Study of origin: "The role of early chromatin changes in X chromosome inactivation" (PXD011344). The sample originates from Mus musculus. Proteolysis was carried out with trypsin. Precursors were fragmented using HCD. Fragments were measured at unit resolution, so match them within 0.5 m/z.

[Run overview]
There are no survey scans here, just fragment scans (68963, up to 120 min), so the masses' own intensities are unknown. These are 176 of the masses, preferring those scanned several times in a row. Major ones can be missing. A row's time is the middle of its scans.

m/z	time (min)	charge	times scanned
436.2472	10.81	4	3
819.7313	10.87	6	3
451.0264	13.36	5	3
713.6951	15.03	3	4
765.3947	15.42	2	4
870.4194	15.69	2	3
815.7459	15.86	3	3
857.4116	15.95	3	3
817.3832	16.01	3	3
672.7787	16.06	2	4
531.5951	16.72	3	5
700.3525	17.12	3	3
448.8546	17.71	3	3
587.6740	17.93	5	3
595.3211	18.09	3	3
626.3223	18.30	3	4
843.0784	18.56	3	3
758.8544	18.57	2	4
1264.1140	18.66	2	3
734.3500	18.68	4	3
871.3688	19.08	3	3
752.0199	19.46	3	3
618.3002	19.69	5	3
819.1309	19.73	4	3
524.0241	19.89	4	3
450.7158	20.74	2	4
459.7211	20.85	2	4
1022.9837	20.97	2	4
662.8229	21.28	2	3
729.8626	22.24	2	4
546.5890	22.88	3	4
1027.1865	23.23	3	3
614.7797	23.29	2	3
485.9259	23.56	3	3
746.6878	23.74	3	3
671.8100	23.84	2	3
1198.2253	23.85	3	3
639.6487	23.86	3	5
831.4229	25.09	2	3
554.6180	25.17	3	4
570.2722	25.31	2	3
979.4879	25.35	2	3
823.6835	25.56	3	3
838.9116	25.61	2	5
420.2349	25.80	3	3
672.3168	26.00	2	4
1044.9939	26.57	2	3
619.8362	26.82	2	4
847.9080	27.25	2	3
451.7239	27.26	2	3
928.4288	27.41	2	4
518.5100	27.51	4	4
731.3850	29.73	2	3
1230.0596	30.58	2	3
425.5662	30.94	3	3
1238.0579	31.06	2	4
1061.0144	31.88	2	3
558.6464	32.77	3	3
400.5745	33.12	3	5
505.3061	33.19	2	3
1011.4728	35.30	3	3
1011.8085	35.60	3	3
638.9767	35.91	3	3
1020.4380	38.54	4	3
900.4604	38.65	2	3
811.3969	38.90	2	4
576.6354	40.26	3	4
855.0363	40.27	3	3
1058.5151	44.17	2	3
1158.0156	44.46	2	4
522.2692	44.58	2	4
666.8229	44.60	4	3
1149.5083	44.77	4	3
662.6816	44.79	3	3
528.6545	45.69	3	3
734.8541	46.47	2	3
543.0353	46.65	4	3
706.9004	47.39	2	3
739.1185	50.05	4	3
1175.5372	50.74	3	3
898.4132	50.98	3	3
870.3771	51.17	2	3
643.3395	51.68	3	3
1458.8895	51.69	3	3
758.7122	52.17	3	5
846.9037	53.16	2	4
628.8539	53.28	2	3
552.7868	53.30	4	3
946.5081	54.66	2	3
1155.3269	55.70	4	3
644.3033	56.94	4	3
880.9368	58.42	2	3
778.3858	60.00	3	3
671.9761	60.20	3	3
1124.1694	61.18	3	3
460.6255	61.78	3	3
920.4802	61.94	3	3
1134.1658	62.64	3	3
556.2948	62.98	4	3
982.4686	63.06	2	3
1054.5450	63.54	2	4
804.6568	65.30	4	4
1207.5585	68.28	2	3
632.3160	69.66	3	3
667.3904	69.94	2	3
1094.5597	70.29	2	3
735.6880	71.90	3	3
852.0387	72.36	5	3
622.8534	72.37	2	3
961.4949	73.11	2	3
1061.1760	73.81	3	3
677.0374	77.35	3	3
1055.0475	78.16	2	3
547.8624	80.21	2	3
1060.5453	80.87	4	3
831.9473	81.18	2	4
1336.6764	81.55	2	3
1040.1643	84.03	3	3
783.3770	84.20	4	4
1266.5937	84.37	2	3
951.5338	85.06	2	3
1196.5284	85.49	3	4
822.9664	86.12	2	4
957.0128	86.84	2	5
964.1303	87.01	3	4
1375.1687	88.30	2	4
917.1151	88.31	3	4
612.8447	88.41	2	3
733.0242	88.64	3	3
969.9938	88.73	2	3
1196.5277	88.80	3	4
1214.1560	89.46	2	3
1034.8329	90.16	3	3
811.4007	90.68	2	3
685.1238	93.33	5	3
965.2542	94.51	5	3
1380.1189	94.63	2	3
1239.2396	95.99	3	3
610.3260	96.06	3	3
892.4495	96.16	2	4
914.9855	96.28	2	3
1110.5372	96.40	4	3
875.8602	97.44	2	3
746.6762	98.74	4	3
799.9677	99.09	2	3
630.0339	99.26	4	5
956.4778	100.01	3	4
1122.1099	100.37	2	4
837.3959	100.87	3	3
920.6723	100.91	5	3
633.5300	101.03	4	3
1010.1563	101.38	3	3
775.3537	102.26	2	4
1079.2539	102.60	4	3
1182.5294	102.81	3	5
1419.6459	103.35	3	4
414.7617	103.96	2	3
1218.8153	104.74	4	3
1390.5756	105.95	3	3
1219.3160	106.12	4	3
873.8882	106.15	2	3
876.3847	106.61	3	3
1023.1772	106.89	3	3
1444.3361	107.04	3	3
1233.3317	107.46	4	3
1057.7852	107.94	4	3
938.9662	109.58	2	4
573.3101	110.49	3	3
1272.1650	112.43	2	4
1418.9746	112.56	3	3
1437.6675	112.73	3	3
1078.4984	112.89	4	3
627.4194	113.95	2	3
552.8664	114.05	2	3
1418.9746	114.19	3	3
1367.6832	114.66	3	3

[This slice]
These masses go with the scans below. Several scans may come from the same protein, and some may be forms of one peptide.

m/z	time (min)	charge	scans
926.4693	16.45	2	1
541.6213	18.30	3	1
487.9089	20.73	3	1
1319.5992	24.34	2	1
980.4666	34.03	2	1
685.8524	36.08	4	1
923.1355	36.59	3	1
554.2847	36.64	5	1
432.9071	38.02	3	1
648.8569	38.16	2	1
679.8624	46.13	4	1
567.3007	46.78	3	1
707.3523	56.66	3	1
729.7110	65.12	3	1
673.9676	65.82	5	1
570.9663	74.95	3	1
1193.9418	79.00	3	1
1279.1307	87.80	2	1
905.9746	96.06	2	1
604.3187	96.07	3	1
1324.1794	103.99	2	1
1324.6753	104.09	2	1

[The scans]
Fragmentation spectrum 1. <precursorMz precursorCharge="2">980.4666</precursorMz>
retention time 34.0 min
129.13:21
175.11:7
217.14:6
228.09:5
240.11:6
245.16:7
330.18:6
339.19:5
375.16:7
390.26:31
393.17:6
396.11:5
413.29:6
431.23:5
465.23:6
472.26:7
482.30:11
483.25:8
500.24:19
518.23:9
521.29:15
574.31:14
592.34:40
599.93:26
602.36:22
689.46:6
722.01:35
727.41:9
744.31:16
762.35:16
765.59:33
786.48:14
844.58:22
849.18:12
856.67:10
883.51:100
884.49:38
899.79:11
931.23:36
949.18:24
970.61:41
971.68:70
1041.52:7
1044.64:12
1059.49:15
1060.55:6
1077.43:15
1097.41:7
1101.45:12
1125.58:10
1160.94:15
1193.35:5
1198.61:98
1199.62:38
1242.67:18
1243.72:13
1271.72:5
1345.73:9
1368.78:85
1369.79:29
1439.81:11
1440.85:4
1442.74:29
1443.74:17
Interpretation: GSQGTSPFPMSPPSPDSRK (0.99)
Peak labels:
y1-H2O: 129.13
a3: 245.16
b4: 330.18
y3: 390.26
b5-H2O: 413.29
b5: 431.23
b6-H2O: 500.24
b6: 518.23
y11++: 599.93
y5: 602.36
y6: 689.46
y13++: 722.01
b8-H2O: 744.31
b8: 762.35
y14++: 765.59
y7: 786.48
y16++: 844.58
y8: 883.51
y8 iso1: 884.49
y9: 970.61
p-H2O++: 971.68
b11-H2O: 1059.49
b11: 1077.43
y10: 1101.45
y11: 1198.61
y11 iso1: 1199.62
b13: 1271.72
y12: 1345.73
y13: 1442.74
y13 iso1: 1443.74

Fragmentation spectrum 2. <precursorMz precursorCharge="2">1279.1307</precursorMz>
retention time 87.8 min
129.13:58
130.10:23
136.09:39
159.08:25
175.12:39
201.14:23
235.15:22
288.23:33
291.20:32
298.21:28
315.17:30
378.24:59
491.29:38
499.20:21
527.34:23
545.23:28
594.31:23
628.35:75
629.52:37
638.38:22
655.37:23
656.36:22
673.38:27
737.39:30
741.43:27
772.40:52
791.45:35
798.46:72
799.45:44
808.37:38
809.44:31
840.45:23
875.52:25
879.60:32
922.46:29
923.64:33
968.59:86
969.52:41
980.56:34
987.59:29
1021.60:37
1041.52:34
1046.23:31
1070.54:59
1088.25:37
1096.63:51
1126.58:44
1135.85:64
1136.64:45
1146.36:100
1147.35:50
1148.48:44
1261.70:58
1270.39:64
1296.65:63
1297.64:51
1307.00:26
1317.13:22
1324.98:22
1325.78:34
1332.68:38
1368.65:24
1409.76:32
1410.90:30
Interpretation: WTKEQVCSWLAEQGLGSYLSSGK (0.90)
Peak labels:
y1-H2O: 129.13
Imm-Y: 136.09
b2: 288.23
y3: 291.20
y4: 378.24
y5: 491.29
b4-H2O: 527.34
b4: 545.23
b5-H2O: 655.37
b5: 673.38
y7: 741.43
b6: 772.40
y8: 798.46
y8 iso1: 799.45
b7: 875.52
y10: 968.59
y10 iso1: 969.52
y11: 1096.63
y21++: 1135.85
b10: 1261.70
p-H2O++: 1270.39
y13: 1296.65
y13 iso1: 1297.64
b11: 1332.68
y14: 1409.76
y14 iso1: 1410.90

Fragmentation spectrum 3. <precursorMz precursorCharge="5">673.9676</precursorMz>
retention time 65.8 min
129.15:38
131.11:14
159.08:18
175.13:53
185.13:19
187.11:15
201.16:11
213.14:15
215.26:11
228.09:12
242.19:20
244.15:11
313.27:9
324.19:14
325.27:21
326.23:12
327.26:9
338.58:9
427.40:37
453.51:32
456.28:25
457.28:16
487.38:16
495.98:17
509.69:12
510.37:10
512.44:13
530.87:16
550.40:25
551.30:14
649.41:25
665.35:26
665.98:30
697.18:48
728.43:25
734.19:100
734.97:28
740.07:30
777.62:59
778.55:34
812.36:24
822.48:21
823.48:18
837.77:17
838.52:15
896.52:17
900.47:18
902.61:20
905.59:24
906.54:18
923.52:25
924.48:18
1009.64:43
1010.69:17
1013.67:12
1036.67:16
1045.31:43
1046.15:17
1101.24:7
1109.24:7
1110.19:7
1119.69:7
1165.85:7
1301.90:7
Interpretation: HWIISGQTLLQASQQDLEKELGIKHSLHR (0.99)
Peak labels:
Imm-W: 159.08
y1: 175.13
y3++: 213.14
b2: 324.19
y5++: 325.27
y4: 512.44
y9++: 530.87
b4: 550.40
y5: 649.41
y18+++: 697.18
y19+++: 740.07
y6 or y20+++: 777.62
b7: 822.48
b8-H2O: 905.59
b8: 923.52
b8 iso1: 924.48
y17++: 1009.64
b9: 1036.67
y18++: 1045.31
y19++: 1109.24
y20++: 1165.85

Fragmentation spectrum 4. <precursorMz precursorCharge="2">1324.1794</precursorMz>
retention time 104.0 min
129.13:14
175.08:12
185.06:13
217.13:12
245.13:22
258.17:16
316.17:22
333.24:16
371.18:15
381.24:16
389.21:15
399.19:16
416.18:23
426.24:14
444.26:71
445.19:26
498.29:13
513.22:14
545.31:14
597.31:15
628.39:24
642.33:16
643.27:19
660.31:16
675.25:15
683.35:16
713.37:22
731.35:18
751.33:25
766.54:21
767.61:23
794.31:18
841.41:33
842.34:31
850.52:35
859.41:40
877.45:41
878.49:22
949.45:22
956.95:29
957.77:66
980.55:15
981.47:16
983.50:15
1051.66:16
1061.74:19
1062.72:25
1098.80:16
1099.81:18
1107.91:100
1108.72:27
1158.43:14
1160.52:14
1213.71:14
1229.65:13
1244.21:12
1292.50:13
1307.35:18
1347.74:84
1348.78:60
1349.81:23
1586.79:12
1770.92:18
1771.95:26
Interpretation: SGTSTPFAQPSPAAPGMLVVTNFLEK (0.90)
Peak labels:
y1-H2O: 129.13
y2-H2O: 258.17
b4: 333.24
y3-H2O: 371.18
y3: 389.21
b5-H2O: 416.18
b6-H2O: 513.22
b7-H2O: 660.31
b8-H2O: 731.35
y6: 751.33
y7: 850.52
b9-H2O: 859.41
b9: 877.45
b9 iso1: 878.49
y8: 949.45
b11: 1061.74
y9: 1062.72
y21-H2O++: 1098.80
y21++: 1107.91
b12 or y22++: 1158.43
b13: 1229.65
y12: 1347.74
y12 iso1: 1348.78
y15: 1586.79
y17: 1770.92

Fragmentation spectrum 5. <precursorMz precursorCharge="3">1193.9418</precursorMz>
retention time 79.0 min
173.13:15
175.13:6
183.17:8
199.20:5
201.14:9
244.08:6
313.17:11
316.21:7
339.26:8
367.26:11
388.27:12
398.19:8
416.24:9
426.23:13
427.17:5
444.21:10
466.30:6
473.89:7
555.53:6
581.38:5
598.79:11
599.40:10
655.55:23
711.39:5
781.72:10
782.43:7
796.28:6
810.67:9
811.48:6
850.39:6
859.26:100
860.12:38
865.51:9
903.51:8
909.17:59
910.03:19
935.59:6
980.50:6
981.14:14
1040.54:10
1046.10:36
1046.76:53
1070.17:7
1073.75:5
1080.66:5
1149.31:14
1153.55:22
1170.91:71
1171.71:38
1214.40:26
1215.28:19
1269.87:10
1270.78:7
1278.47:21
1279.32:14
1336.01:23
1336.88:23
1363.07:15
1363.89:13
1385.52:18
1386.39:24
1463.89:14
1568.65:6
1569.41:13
Interpretation: SLDGAPIGVVDQ[+0.9840]SPPGEGSVPGPGVISYTTIQDGRR (0.40); else SLDGAPIGVVDQSPPGEGSVPGPGVISYTTIQDGRR selected as M+1 (0.25); else SLDGAPIGVVDQSPPGEGSVPGPGVISYTTIQ[+0.9840]DGRR (0.20)
Peak labels, taking the likeliest candidate:
a2: 173.13
y1: 175.13
b2-H2O: 183.17
b2: 201.14
y2-H2O: 313.17
y3: 388.27
a5: 416.24
b5-H2O: 426.23
b5: 444.21
y8++: 473.89
y9++: 555.53
y10++: 598.79
y11++: 655.55
b8: 711.39
y15++ or b9: 810.67
y16++: 859.26
y19++: 980.50
y31+++: 1046.10
y32+++: 1070.17
y21++: 1073.75
b12: 1153.55
y23++: 1170.91
y24++: 1214.40
y25-H2O++: 1269.87
y25++: 1278.47
y26++: 1336.01
y27++: 1385.52
y29++: 1463.89
y31++: 1568.65

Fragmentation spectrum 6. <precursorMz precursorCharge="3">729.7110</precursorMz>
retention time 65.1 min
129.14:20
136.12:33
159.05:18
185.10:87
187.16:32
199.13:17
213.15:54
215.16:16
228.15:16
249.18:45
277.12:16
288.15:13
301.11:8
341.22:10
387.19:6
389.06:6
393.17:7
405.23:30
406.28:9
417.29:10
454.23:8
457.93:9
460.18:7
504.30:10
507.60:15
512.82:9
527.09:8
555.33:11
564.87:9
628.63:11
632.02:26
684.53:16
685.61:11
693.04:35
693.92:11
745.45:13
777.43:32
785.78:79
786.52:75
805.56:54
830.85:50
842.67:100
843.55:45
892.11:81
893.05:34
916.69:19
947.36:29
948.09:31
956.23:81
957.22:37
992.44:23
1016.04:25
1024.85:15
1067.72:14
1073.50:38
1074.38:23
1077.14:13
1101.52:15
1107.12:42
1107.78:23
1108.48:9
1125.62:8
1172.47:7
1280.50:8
Interpretation: YLQVLWQQDVEPRDELR (0.99)
Peak labels:
Imm-Y: 136.12
Imm-W: 159.05
a2: 249.18
b2: 277.12
y2: 288.15
b3-H2O: 387.19
y6++: 393.17
b3: 405.23
b3 iso1: 406.28
y3: 417.29
y7++: 457.93
b4: 504.30
y8++: 507.60
y9++: 564.87
y10++ or b10-H2O++: 628.63
y11++: 693.04
y12++: 785.78
y13++: 842.67
y14++: 892.11
y15++: 956.23

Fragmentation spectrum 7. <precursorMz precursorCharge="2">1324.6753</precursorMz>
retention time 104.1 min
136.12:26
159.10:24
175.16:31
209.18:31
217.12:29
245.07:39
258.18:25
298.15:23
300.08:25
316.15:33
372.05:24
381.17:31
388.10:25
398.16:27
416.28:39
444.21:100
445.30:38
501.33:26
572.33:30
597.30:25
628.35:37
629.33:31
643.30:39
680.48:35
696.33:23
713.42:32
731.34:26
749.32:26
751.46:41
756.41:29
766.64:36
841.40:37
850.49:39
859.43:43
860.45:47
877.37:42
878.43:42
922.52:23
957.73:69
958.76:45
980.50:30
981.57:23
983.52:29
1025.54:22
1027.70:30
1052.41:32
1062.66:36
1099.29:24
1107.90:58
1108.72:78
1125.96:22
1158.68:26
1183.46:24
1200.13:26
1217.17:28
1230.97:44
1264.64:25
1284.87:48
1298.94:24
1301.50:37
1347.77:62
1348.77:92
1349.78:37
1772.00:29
Interpretation: SGTSTPFAQPSPAAPGMLVVTNFLEK selected as M+1 (0.85)
Peak labels:
y2-H2O: 258.18
b5-H2O: 416.28
b8-H2O: 731.34
b8: 749.32
y6: 751.46
y7: 850.49
b9-H2O: 859.43
b9-NH3: 860.45
b9: 877.37
y9: 1062.66
y21++: 1107.90
y12: 1347.77

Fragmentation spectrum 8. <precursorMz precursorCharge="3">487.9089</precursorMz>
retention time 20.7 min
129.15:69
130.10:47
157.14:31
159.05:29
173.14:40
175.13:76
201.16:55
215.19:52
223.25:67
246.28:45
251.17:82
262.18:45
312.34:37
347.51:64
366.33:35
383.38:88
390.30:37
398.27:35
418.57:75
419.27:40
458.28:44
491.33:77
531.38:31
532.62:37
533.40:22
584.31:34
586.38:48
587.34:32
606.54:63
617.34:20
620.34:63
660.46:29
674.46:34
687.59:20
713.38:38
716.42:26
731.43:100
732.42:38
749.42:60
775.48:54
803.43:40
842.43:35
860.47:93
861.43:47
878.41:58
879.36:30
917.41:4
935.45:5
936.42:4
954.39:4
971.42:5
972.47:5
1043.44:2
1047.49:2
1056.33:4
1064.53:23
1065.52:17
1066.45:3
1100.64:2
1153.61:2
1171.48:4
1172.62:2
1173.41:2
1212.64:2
Interpretation: HLFWEEETKSR (0.99)
Peak labels:
y1-H2O: 157.14
Imm-W: 159.05
y1: 175.13
a2: 223.25
y4++: 246.28
b2: 251.17
y2: 262.18
y3: 390.30
b3: 398.27
y4: 491.33
y8++: 532.62
b4: 584.31
y9++: 606.54
y5: 620.34
b5: 713.38
y6: 749.42
b6: 842.43
y7: 878.41
y7 iso1: 879.36
b7: 971.42
y8-NH3: 1047.49
y8: 1064.53
y8 iso1: 1065.52

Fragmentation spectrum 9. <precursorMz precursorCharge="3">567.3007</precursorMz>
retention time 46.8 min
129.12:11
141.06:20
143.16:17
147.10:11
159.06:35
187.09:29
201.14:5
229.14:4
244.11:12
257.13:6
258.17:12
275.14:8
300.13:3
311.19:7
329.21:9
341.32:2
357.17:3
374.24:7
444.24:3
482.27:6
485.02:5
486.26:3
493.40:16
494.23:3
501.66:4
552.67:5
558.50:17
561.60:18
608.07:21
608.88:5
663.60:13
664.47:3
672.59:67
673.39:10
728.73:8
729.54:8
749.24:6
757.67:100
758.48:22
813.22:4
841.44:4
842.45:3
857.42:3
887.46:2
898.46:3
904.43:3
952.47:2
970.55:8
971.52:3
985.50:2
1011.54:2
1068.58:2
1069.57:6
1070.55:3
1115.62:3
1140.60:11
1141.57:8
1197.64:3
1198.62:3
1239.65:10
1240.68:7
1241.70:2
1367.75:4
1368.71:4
Interpretation: GEGIEVLDRDIEVQK (0.99)
Peak labels:
y1-H2O: 129.12
y1: 147.10
a2: 159.06
b2: 187.09
b3: 244.11
y2-H2O: 257.13
y2-NH3: 258.17
y2: 275.14
a4 or y8-H2O+++: 329.21
y3: 374.24
y7++: 444.24
y8++: 501.66
y9++: 558.50
p-H2O+++: 561.60
y10++: 608.07
y11-H2O++ or b12++: 663.60
y11++: 672.59
y13++: 757.67
y7: 887.46
b9-NH3: 952.47
y9: 1115.62
b11: 1197.64
b11 iso1: 1198.62

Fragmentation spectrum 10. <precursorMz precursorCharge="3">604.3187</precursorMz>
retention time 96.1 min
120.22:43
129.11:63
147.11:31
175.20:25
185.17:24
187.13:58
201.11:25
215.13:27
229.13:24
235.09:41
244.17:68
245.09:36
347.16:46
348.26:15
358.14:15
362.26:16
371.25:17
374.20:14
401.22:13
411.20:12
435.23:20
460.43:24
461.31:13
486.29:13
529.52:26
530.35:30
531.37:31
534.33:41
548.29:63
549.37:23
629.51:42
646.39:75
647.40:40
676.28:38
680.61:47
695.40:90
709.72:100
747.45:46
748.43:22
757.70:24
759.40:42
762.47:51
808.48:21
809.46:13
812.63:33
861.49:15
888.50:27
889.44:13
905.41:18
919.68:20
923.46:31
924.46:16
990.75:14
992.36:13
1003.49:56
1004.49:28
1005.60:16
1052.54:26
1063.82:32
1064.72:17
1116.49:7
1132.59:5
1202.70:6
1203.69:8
Interpretation: HPSIIFIDELDALCPK (0.99)
Peak labels:
Imm-F: 120.22
y1-H2O: 129.11
y1: 147.11
b2: 235.09
y2: 244.17
y3: 347.16
b4: 435.23
b5-H2O: 530.35
y5: 531.37
b5: 548.29
b5 iso1: 549.37
y6: 646.39
y6 iso1: 647.40
b12++: 676.28
b6: 695.40
y7: 759.40
b7: 808.48
b7 iso1: 809.46
y8: 888.50
y8 iso1: 889.44
b8: 923.46
b8 iso1: 924.46
y9: 1003.49
y9 iso1: 1004.49
b9: 1052.54
y10: 1116.49

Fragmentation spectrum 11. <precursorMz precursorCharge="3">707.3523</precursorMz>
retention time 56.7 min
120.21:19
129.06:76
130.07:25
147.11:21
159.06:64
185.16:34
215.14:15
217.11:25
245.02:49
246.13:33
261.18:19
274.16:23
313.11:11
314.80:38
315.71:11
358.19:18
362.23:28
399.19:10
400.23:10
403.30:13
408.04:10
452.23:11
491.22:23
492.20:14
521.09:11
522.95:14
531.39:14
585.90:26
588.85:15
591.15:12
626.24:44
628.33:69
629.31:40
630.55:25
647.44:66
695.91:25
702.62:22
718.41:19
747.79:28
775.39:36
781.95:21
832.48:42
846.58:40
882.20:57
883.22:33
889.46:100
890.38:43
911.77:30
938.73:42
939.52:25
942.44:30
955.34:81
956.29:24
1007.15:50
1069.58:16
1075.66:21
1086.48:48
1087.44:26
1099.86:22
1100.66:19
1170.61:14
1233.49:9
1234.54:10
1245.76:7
Interpretation: DELASLKEQLEEKECEVK (0.90)
Peak labels:
y1-H2O: 129.06
y1: 147.11
a2: 217.11
b2: 245.02
b3 or y3-NH3: 358.19
y16+++: 626.24
y14++: 846.58
y15++: 882.20
y16++: 938.73
y10: 1234.54

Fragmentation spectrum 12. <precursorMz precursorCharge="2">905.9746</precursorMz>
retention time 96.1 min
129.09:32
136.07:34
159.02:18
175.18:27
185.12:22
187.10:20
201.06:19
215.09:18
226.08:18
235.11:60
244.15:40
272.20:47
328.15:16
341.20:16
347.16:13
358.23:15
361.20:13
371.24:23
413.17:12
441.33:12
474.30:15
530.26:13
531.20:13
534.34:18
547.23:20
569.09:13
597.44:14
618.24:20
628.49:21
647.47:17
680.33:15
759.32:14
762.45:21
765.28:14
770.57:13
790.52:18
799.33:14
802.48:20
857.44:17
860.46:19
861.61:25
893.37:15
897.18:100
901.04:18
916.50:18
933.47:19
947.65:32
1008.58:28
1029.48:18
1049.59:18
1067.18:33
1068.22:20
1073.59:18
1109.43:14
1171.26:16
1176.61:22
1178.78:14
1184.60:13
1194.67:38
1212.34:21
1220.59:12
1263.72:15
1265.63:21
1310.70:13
Same neutral mass as scan 10, in a different charge state and at about the same time. The peaks in common include that scan's b2, y2, y3, y5 and y7.
Interpretation: HPSIIFIDELDALCPK (0.90)
Peak labels:
y1-H2O: 129.09
y2-H2O: 226.08
b2: 235.11
y2: 244.15
y3: 347.16
b5-H2O: 530.26
y5: 531.20
y7: 759.32
b7-H2O: 790.52
p-H2O++: 897.18
y11: 1263.72

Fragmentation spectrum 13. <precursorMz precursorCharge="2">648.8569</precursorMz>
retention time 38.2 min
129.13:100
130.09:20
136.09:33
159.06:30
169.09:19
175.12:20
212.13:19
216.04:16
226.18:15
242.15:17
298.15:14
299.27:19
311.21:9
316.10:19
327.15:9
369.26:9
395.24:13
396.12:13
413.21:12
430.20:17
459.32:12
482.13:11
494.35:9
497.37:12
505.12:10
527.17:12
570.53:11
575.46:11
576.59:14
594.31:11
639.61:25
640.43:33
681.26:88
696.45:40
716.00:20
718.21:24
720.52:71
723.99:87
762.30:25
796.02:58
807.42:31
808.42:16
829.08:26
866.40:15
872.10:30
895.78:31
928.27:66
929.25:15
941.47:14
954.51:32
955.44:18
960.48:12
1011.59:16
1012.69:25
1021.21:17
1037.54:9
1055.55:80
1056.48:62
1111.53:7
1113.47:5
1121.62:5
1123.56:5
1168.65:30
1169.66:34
Interpretation: KLTFSNFGNLR (0.99)
Peak labels:
y1: 175.12
b2: 242.15
y4: 459.32
y6: 720.52
y7: 807.42
y7 iso1: 808.42
y8: 954.51
y8 iso1: 955.44
y9-H2O: 1037.54
y9: 1055.55
y9 iso1: 1056.48
y10: 1168.65

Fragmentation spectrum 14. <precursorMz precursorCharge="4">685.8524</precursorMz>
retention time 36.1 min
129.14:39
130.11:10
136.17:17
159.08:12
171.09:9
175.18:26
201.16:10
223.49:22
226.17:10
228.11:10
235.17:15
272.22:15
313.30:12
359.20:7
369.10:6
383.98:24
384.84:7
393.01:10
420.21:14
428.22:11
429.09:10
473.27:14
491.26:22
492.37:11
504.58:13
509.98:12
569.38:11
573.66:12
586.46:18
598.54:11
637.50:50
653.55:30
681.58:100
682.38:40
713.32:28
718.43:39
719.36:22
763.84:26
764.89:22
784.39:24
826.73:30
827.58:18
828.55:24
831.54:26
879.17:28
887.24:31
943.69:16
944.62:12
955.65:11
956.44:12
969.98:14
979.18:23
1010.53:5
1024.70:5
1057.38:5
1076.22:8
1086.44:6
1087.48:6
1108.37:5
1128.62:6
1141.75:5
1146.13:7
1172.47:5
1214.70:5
Interpretation: RSASAPTLAETEKETAEHLNLAGTSR (0.99)
Peak labels:
a1: 129.14
y1: 175.18
b2-H2O: 226.17
b8++: 393.01
y4: 420.21
b9++: 428.22
b5: 473.27
y5: 491.26
y14+++: 509.98
y16+++ or y6-H2O: 586.46
b18+++: 637.50
p-H2O++++: 681.58
b20+++: 713.32
y7: 718.43
y7 iso1: 719.36
y14++: 763.84
b8: 784.39
y15++: 828.55
y8: 831.54
y16++: 879.17
b17++: 887.24
y17++: 943.69
b18++: 955.65
y18-H2O++: 969.98
y18++: 979.18
y20++: 1086.44
b12: 1214.70

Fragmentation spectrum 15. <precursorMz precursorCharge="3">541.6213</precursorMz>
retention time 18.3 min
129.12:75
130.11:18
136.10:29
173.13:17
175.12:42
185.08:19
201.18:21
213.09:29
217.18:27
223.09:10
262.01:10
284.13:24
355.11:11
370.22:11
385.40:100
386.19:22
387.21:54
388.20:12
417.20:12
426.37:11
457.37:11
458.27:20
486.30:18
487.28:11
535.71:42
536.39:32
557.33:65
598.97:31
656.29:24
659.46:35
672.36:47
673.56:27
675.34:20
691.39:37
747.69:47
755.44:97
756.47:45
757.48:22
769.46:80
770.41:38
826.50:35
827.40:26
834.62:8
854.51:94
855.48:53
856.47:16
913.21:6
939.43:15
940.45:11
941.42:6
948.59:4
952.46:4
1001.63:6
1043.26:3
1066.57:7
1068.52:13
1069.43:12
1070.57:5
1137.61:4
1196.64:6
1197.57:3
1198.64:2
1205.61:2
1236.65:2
Interpretation: VVEREAAVPDAVPDR (0.99)
Peak labels:
y1: 175.12
y3-NH3: 370.22
y7++: 385.40
y3: 387.21
y3 iso1: 388.20
y4: 486.30
p-H2O+++: 535.71
y5: 557.33
y6: 672.36
b7: 755.44
b7 iso1: 756.47
y7: 769.46
y7 iso1: 770.41
b8: 854.51
b8 iso1: 855.48
y9: 939.43
y9 iso1: 940.45
b10: 1066.57
b11: 1137.61
b12: 1236.65

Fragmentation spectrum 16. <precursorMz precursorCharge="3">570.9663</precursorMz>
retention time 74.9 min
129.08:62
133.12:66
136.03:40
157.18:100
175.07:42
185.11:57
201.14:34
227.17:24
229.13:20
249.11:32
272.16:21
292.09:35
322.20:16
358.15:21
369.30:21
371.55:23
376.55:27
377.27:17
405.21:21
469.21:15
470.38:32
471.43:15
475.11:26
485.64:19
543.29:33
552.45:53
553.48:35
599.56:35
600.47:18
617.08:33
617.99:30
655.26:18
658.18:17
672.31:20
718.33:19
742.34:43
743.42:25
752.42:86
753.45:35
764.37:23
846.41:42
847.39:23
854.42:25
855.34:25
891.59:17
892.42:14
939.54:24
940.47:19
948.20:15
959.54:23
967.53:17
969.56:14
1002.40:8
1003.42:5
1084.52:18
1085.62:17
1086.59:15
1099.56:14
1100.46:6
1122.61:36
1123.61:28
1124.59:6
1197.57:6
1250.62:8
Interpretation: AIIYQYIEEIYHR (0.90)
Peak labels:
Imm-Y: 136.03
a2: 157.18
y1: 175.07
b2: 185.11
y3: 475.11
b6: 752.42
b6 iso1: 753.45
y11++: 764.37
y6: 846.41
y6 iso1: 847.39
y7: 959.54
y8: 1122.61
y9: 1250.62

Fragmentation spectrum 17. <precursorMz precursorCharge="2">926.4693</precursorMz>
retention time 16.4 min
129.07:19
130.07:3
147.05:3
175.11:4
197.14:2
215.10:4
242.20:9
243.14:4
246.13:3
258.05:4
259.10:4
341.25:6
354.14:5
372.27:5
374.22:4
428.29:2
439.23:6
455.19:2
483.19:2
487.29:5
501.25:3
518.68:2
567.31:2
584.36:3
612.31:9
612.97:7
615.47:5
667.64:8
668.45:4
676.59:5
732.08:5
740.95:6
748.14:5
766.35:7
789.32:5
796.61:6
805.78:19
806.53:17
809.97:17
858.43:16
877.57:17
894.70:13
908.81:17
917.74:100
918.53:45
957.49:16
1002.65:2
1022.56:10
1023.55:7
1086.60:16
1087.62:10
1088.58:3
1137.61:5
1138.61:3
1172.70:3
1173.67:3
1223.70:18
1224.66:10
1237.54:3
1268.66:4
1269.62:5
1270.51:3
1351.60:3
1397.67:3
Interpretation: LKVNEMDGERLQYEK (0.99)
Peak labels:
y1-H2O: 129.07
y1: 147.05
b2: 242.20
b3: 341.25
y3: 439.23
b4: 455.19
b5: 584.36
y13++: 805.78
p-H2O++: 917.74
y8: 1022.56
y8 iso1: 1023.55
y9: 1137.61
y9 iso1: 1138.61
b10: 1172.70
y11: 1397.67

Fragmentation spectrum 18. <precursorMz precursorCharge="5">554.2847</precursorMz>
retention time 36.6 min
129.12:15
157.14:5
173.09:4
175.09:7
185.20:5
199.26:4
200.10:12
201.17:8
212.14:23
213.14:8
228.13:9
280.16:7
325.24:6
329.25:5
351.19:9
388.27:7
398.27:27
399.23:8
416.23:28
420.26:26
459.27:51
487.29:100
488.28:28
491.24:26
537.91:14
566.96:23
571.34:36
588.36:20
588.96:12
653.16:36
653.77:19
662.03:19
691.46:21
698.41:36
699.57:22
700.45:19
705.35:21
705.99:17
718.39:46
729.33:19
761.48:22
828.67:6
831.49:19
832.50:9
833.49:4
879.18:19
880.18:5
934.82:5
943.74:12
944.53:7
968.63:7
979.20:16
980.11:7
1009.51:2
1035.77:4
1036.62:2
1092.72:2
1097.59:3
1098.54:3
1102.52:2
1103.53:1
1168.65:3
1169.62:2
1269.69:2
Interpretation: RTASAPNLAETEKETAEHLNLAGTSR (0.99)
Peak labels:
a1: 129.12
y1-H2O: 157.14
y1: 175.09
b3: 329.25
a4: 388.27
b4-H2O: 398.27
b4: 416.23
y4: 420.26
a5: 459.27
b5: 487.29
b5 iso1: 488.28
y5: 491.24
y18+++: 653.16
b7: 698.41
y7: 718.39
y15++: 828.67
y8: 831.49
y8 iso1: 832.50
y16++: 879.18
y17++: 943.74
y9: 968.63
y18++: 979.20
y19++: 1035.77
y20++: 1092.72
y10: 1097.59
y11: 1168.65
y11 iso1: 1169.62
y12: 1269.69

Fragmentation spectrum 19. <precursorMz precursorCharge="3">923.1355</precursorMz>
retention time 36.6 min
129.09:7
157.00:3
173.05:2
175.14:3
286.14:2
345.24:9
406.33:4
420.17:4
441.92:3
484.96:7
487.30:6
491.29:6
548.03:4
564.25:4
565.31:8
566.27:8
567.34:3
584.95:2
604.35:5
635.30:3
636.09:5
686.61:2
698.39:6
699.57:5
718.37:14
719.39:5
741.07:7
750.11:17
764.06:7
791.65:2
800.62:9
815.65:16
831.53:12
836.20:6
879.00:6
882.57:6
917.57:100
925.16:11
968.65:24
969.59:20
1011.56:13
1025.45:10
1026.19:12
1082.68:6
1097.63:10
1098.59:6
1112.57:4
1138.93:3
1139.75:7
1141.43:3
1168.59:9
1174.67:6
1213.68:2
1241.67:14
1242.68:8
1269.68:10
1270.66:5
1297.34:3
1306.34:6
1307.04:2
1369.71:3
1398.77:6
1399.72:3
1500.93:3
The same neutral mass as scan 18, at another charge and at about the same time. Recurring here: that scan's y5, y7, y8, y9, y10, y11, y12 and y16++.
Interpretation: RTASAPNLAETEKETAEHLNLAGTSR (0.99)
Peak labels:
a1: 129.09
y1: 175.14
y3-H2O: 345.24
b8++: 406.33
y4: 420.17
b9++: 441.92
y9++: 484.96
b5: 487.30
y5: 491.29
b6-H2O: 566.27
y11++: 584.95
y6: 604.35
b7: 698.39
y7: 718.37
y7 iso1: 719.39
b14-H2O++: 741.07
b14++: 750.11
y14++: 764.06
b15++: 800.62
y8: 831.53
y16++: 879.00
b9: 882.57
p-H2O+++: 917.57
y9: 968.65
b10: 1011.56
b19++: 1025.45
b20++: 1082.68
y10: 1097.63
y10 iso1: 1098.59
b11: 1112.57
y11: 1168.59
b22++: 1174.67
a12: 1213.68
b12: 1241.67
b12 iso1: 1242.68
y12: 1269.68
y12 iso1: 1270.66
y25++: 1306.34
b13: 1369.71
y13: 1398.77
y13 iso1: 1399.72

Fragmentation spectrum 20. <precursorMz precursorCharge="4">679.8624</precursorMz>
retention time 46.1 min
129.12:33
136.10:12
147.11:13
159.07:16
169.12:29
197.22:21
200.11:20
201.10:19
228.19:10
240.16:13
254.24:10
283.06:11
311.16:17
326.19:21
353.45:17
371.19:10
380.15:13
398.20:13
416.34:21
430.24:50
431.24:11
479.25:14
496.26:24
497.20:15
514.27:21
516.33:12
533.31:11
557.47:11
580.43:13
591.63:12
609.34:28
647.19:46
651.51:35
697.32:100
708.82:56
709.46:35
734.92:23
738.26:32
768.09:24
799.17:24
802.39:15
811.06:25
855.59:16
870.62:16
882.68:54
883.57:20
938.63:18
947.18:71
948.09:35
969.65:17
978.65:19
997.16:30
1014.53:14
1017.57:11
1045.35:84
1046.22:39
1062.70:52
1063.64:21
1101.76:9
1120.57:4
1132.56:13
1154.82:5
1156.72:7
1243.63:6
Interpretation: QAGASVLPVETEAQEHVVAQKLPGEK selected as M+1 (0.65); else QAGASVLPVETEAQ[+0.9840]EHVVAQKLPGEK (0.20)
Peak labels, taking the likeliest candidate:
y1-H2O or b3++: 129.12
y1: 147.11
b2: 200.11
b3-NH3: 240.16
b4-NH3: 311.16
b5-NH3: 398.20
y4: 430.24
y4 iso1: 431.24
b6-H2O: 496.26
b6: 514.27
b7-H2O: 609.34
y19+++: 697.32
y20+++: 734.92
y8: 870.62
y16++: 882.68
y17++: 947.18
y9: 969.65
y19++: 1045.35
y20++: 1101.76
a12: 1154.82

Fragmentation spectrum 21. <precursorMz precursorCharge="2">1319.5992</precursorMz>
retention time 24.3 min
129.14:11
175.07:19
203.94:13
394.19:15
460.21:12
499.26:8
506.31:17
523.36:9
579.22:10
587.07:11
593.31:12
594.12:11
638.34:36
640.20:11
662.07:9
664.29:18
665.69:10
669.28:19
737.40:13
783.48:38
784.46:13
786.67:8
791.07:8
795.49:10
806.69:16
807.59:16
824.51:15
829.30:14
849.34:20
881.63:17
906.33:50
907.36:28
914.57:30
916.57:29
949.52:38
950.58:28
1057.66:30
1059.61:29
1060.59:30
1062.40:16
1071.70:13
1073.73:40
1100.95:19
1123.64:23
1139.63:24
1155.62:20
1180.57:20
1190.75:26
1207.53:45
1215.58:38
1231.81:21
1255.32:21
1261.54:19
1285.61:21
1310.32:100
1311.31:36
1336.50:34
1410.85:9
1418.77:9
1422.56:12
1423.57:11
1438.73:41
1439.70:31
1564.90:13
Interpretation: KKHEDGEEYVCPMELGQASGSSQK selected as M+1 (0.85)
Peak labels:
y1-H2O: 129.14
b3: 394.19
y5 or b4-NH3: 506.31
b4: 523.36
y6: 593.31
b5: 638.34
y7: 664.29
b7: 824.51
y9: 849.34
b10: 1215.58
y23++: 1255.32
p-H2O++: 1310.32
y14: 1422.56
y14 iso1: 1423.57

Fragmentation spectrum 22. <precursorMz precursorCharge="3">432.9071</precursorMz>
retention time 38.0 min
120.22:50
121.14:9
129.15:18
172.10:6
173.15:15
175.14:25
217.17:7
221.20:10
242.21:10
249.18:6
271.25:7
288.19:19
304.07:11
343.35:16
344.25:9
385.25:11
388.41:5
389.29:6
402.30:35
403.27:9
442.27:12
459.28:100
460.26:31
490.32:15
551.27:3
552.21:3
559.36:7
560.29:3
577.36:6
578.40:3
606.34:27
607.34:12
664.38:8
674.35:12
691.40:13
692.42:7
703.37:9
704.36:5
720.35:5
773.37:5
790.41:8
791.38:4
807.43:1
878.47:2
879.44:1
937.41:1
The same neutral mass as scan 13, in a different charge state and at about the same time. Recurring here: that scan's b2, y1, y4, y6 and y7.
Interpretation: KLTFSNFGNLR (0.99)
Peak labels:
Imm-F: 120.22
b3++: 172.10
y1: 175.14
b2: 242.21
y2-NH3: 271.25
y2: 288.19
y5++: 304.07
b3: 343.35
y3-NH3: 385.25
y3: 402.30
y3 iso1: 403.27
y4-NH3: 442.27
y4: 459.28
y4 iso1: 460.26
b4: 490.32
b5-H2O: 559.36
b5: 577.36
b5 iso1: 578.40
y5: 606.34
y5 iso1: 607.34
b6-NH3: 674.35
b6: 691.40
b6 iso1: 692.42
y6-NH3: 703.37
y6-NH3 iso1: 704.36
y6: 720.35
y7-NH3: 790.41
y7-NH3 iso1: 791.38
y7: 807.43
b8-NH3: 878.47

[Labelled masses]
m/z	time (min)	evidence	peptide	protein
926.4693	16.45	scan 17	LKVNEMDGERLQYEK	Ppfibp1
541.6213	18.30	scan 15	VVEREAAVPDAVPDR	Epb41l2
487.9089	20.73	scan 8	HLFWEEETKSR	Ltv1
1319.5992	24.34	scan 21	KKHEDGEEYVCPMELGQASGSSQK selected as M+1	Ppfibp1
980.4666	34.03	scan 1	GSQGTSPFPMSPPSPDSRK	Ppfibp1
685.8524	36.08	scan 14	RSASAPTLAETEKETAEHLNLAGTSR	a variant or close relative of Ppfibp1
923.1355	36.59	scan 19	RTASAPNLAETEKETAEHLNLAGTSR	Ppfibp1
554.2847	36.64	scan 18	RTASAPNLAETEKETAEHLNLAGTSR	Ppfibp1
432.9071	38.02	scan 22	KLTFSNFGNLR	Ppfibp1
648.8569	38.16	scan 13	KLTFSNFGNLR	Ppfibp1
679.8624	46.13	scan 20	QAGASVLPVETEAQEHVVAQKLPGEK selected as M+1 (uncertain)	Epb41l2
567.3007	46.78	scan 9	GEGIEVLDRDIEVQK	Ppfibp1
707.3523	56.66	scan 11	DELASLKEQLEEKECEVK	Ppfibp1
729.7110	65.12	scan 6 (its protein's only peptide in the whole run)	YLQVLWQQDVEPRDELR	Ankrd54 (rests on one peptide)
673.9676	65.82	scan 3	HWIISGQTLLQASQQDLEKELGIKHSLHR	Ppfibp1
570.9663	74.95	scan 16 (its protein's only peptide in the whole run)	AIIYQYIEEIYHR	Fdft1 (rests on one peptide)
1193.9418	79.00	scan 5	SLDGAPIGVVDQ[+0.9840]SPPGEGSVPGPGVISYTTIQDGRR (modification uncertain)	Epb41l2
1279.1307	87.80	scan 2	WTKEQVCSWLAEQGLGSYLSSGK	Ppfibp1
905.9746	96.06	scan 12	HPSIIFIDELDALCPK	Afg2a
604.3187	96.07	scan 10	HPSIIFIDELDALCPK	Afg2a
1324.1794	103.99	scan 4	SGTSTPFAQPSPAAPGMLVVTNFLEK	Afg2a
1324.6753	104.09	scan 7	SGTSTPFAQPSPAAPGMLVVTNFLEK selected as M+1	Afg2a

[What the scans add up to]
- Scans 1, 2, 3, 9, 11, 13, 14, 17, 18, 19, 21 and 22: 10 peptides of Liprin-beta-1 (Ppfibp1, Q8C8U0) or of its close relatives.
- Scans 4, 7, 10 and 12: 2 peptides of ATPase family gene 2 protein homolog A (Afg2a, Q3UMC0). These scans cover residues 28-53 and 446-461 of its 893 residues.
- Scans 5, 15 and 20: 3 peptides of Band 4.1-like protein 2 (Epb41l2, O70318). These scans cover residues 543-578 and 770-810 of its 988 residues.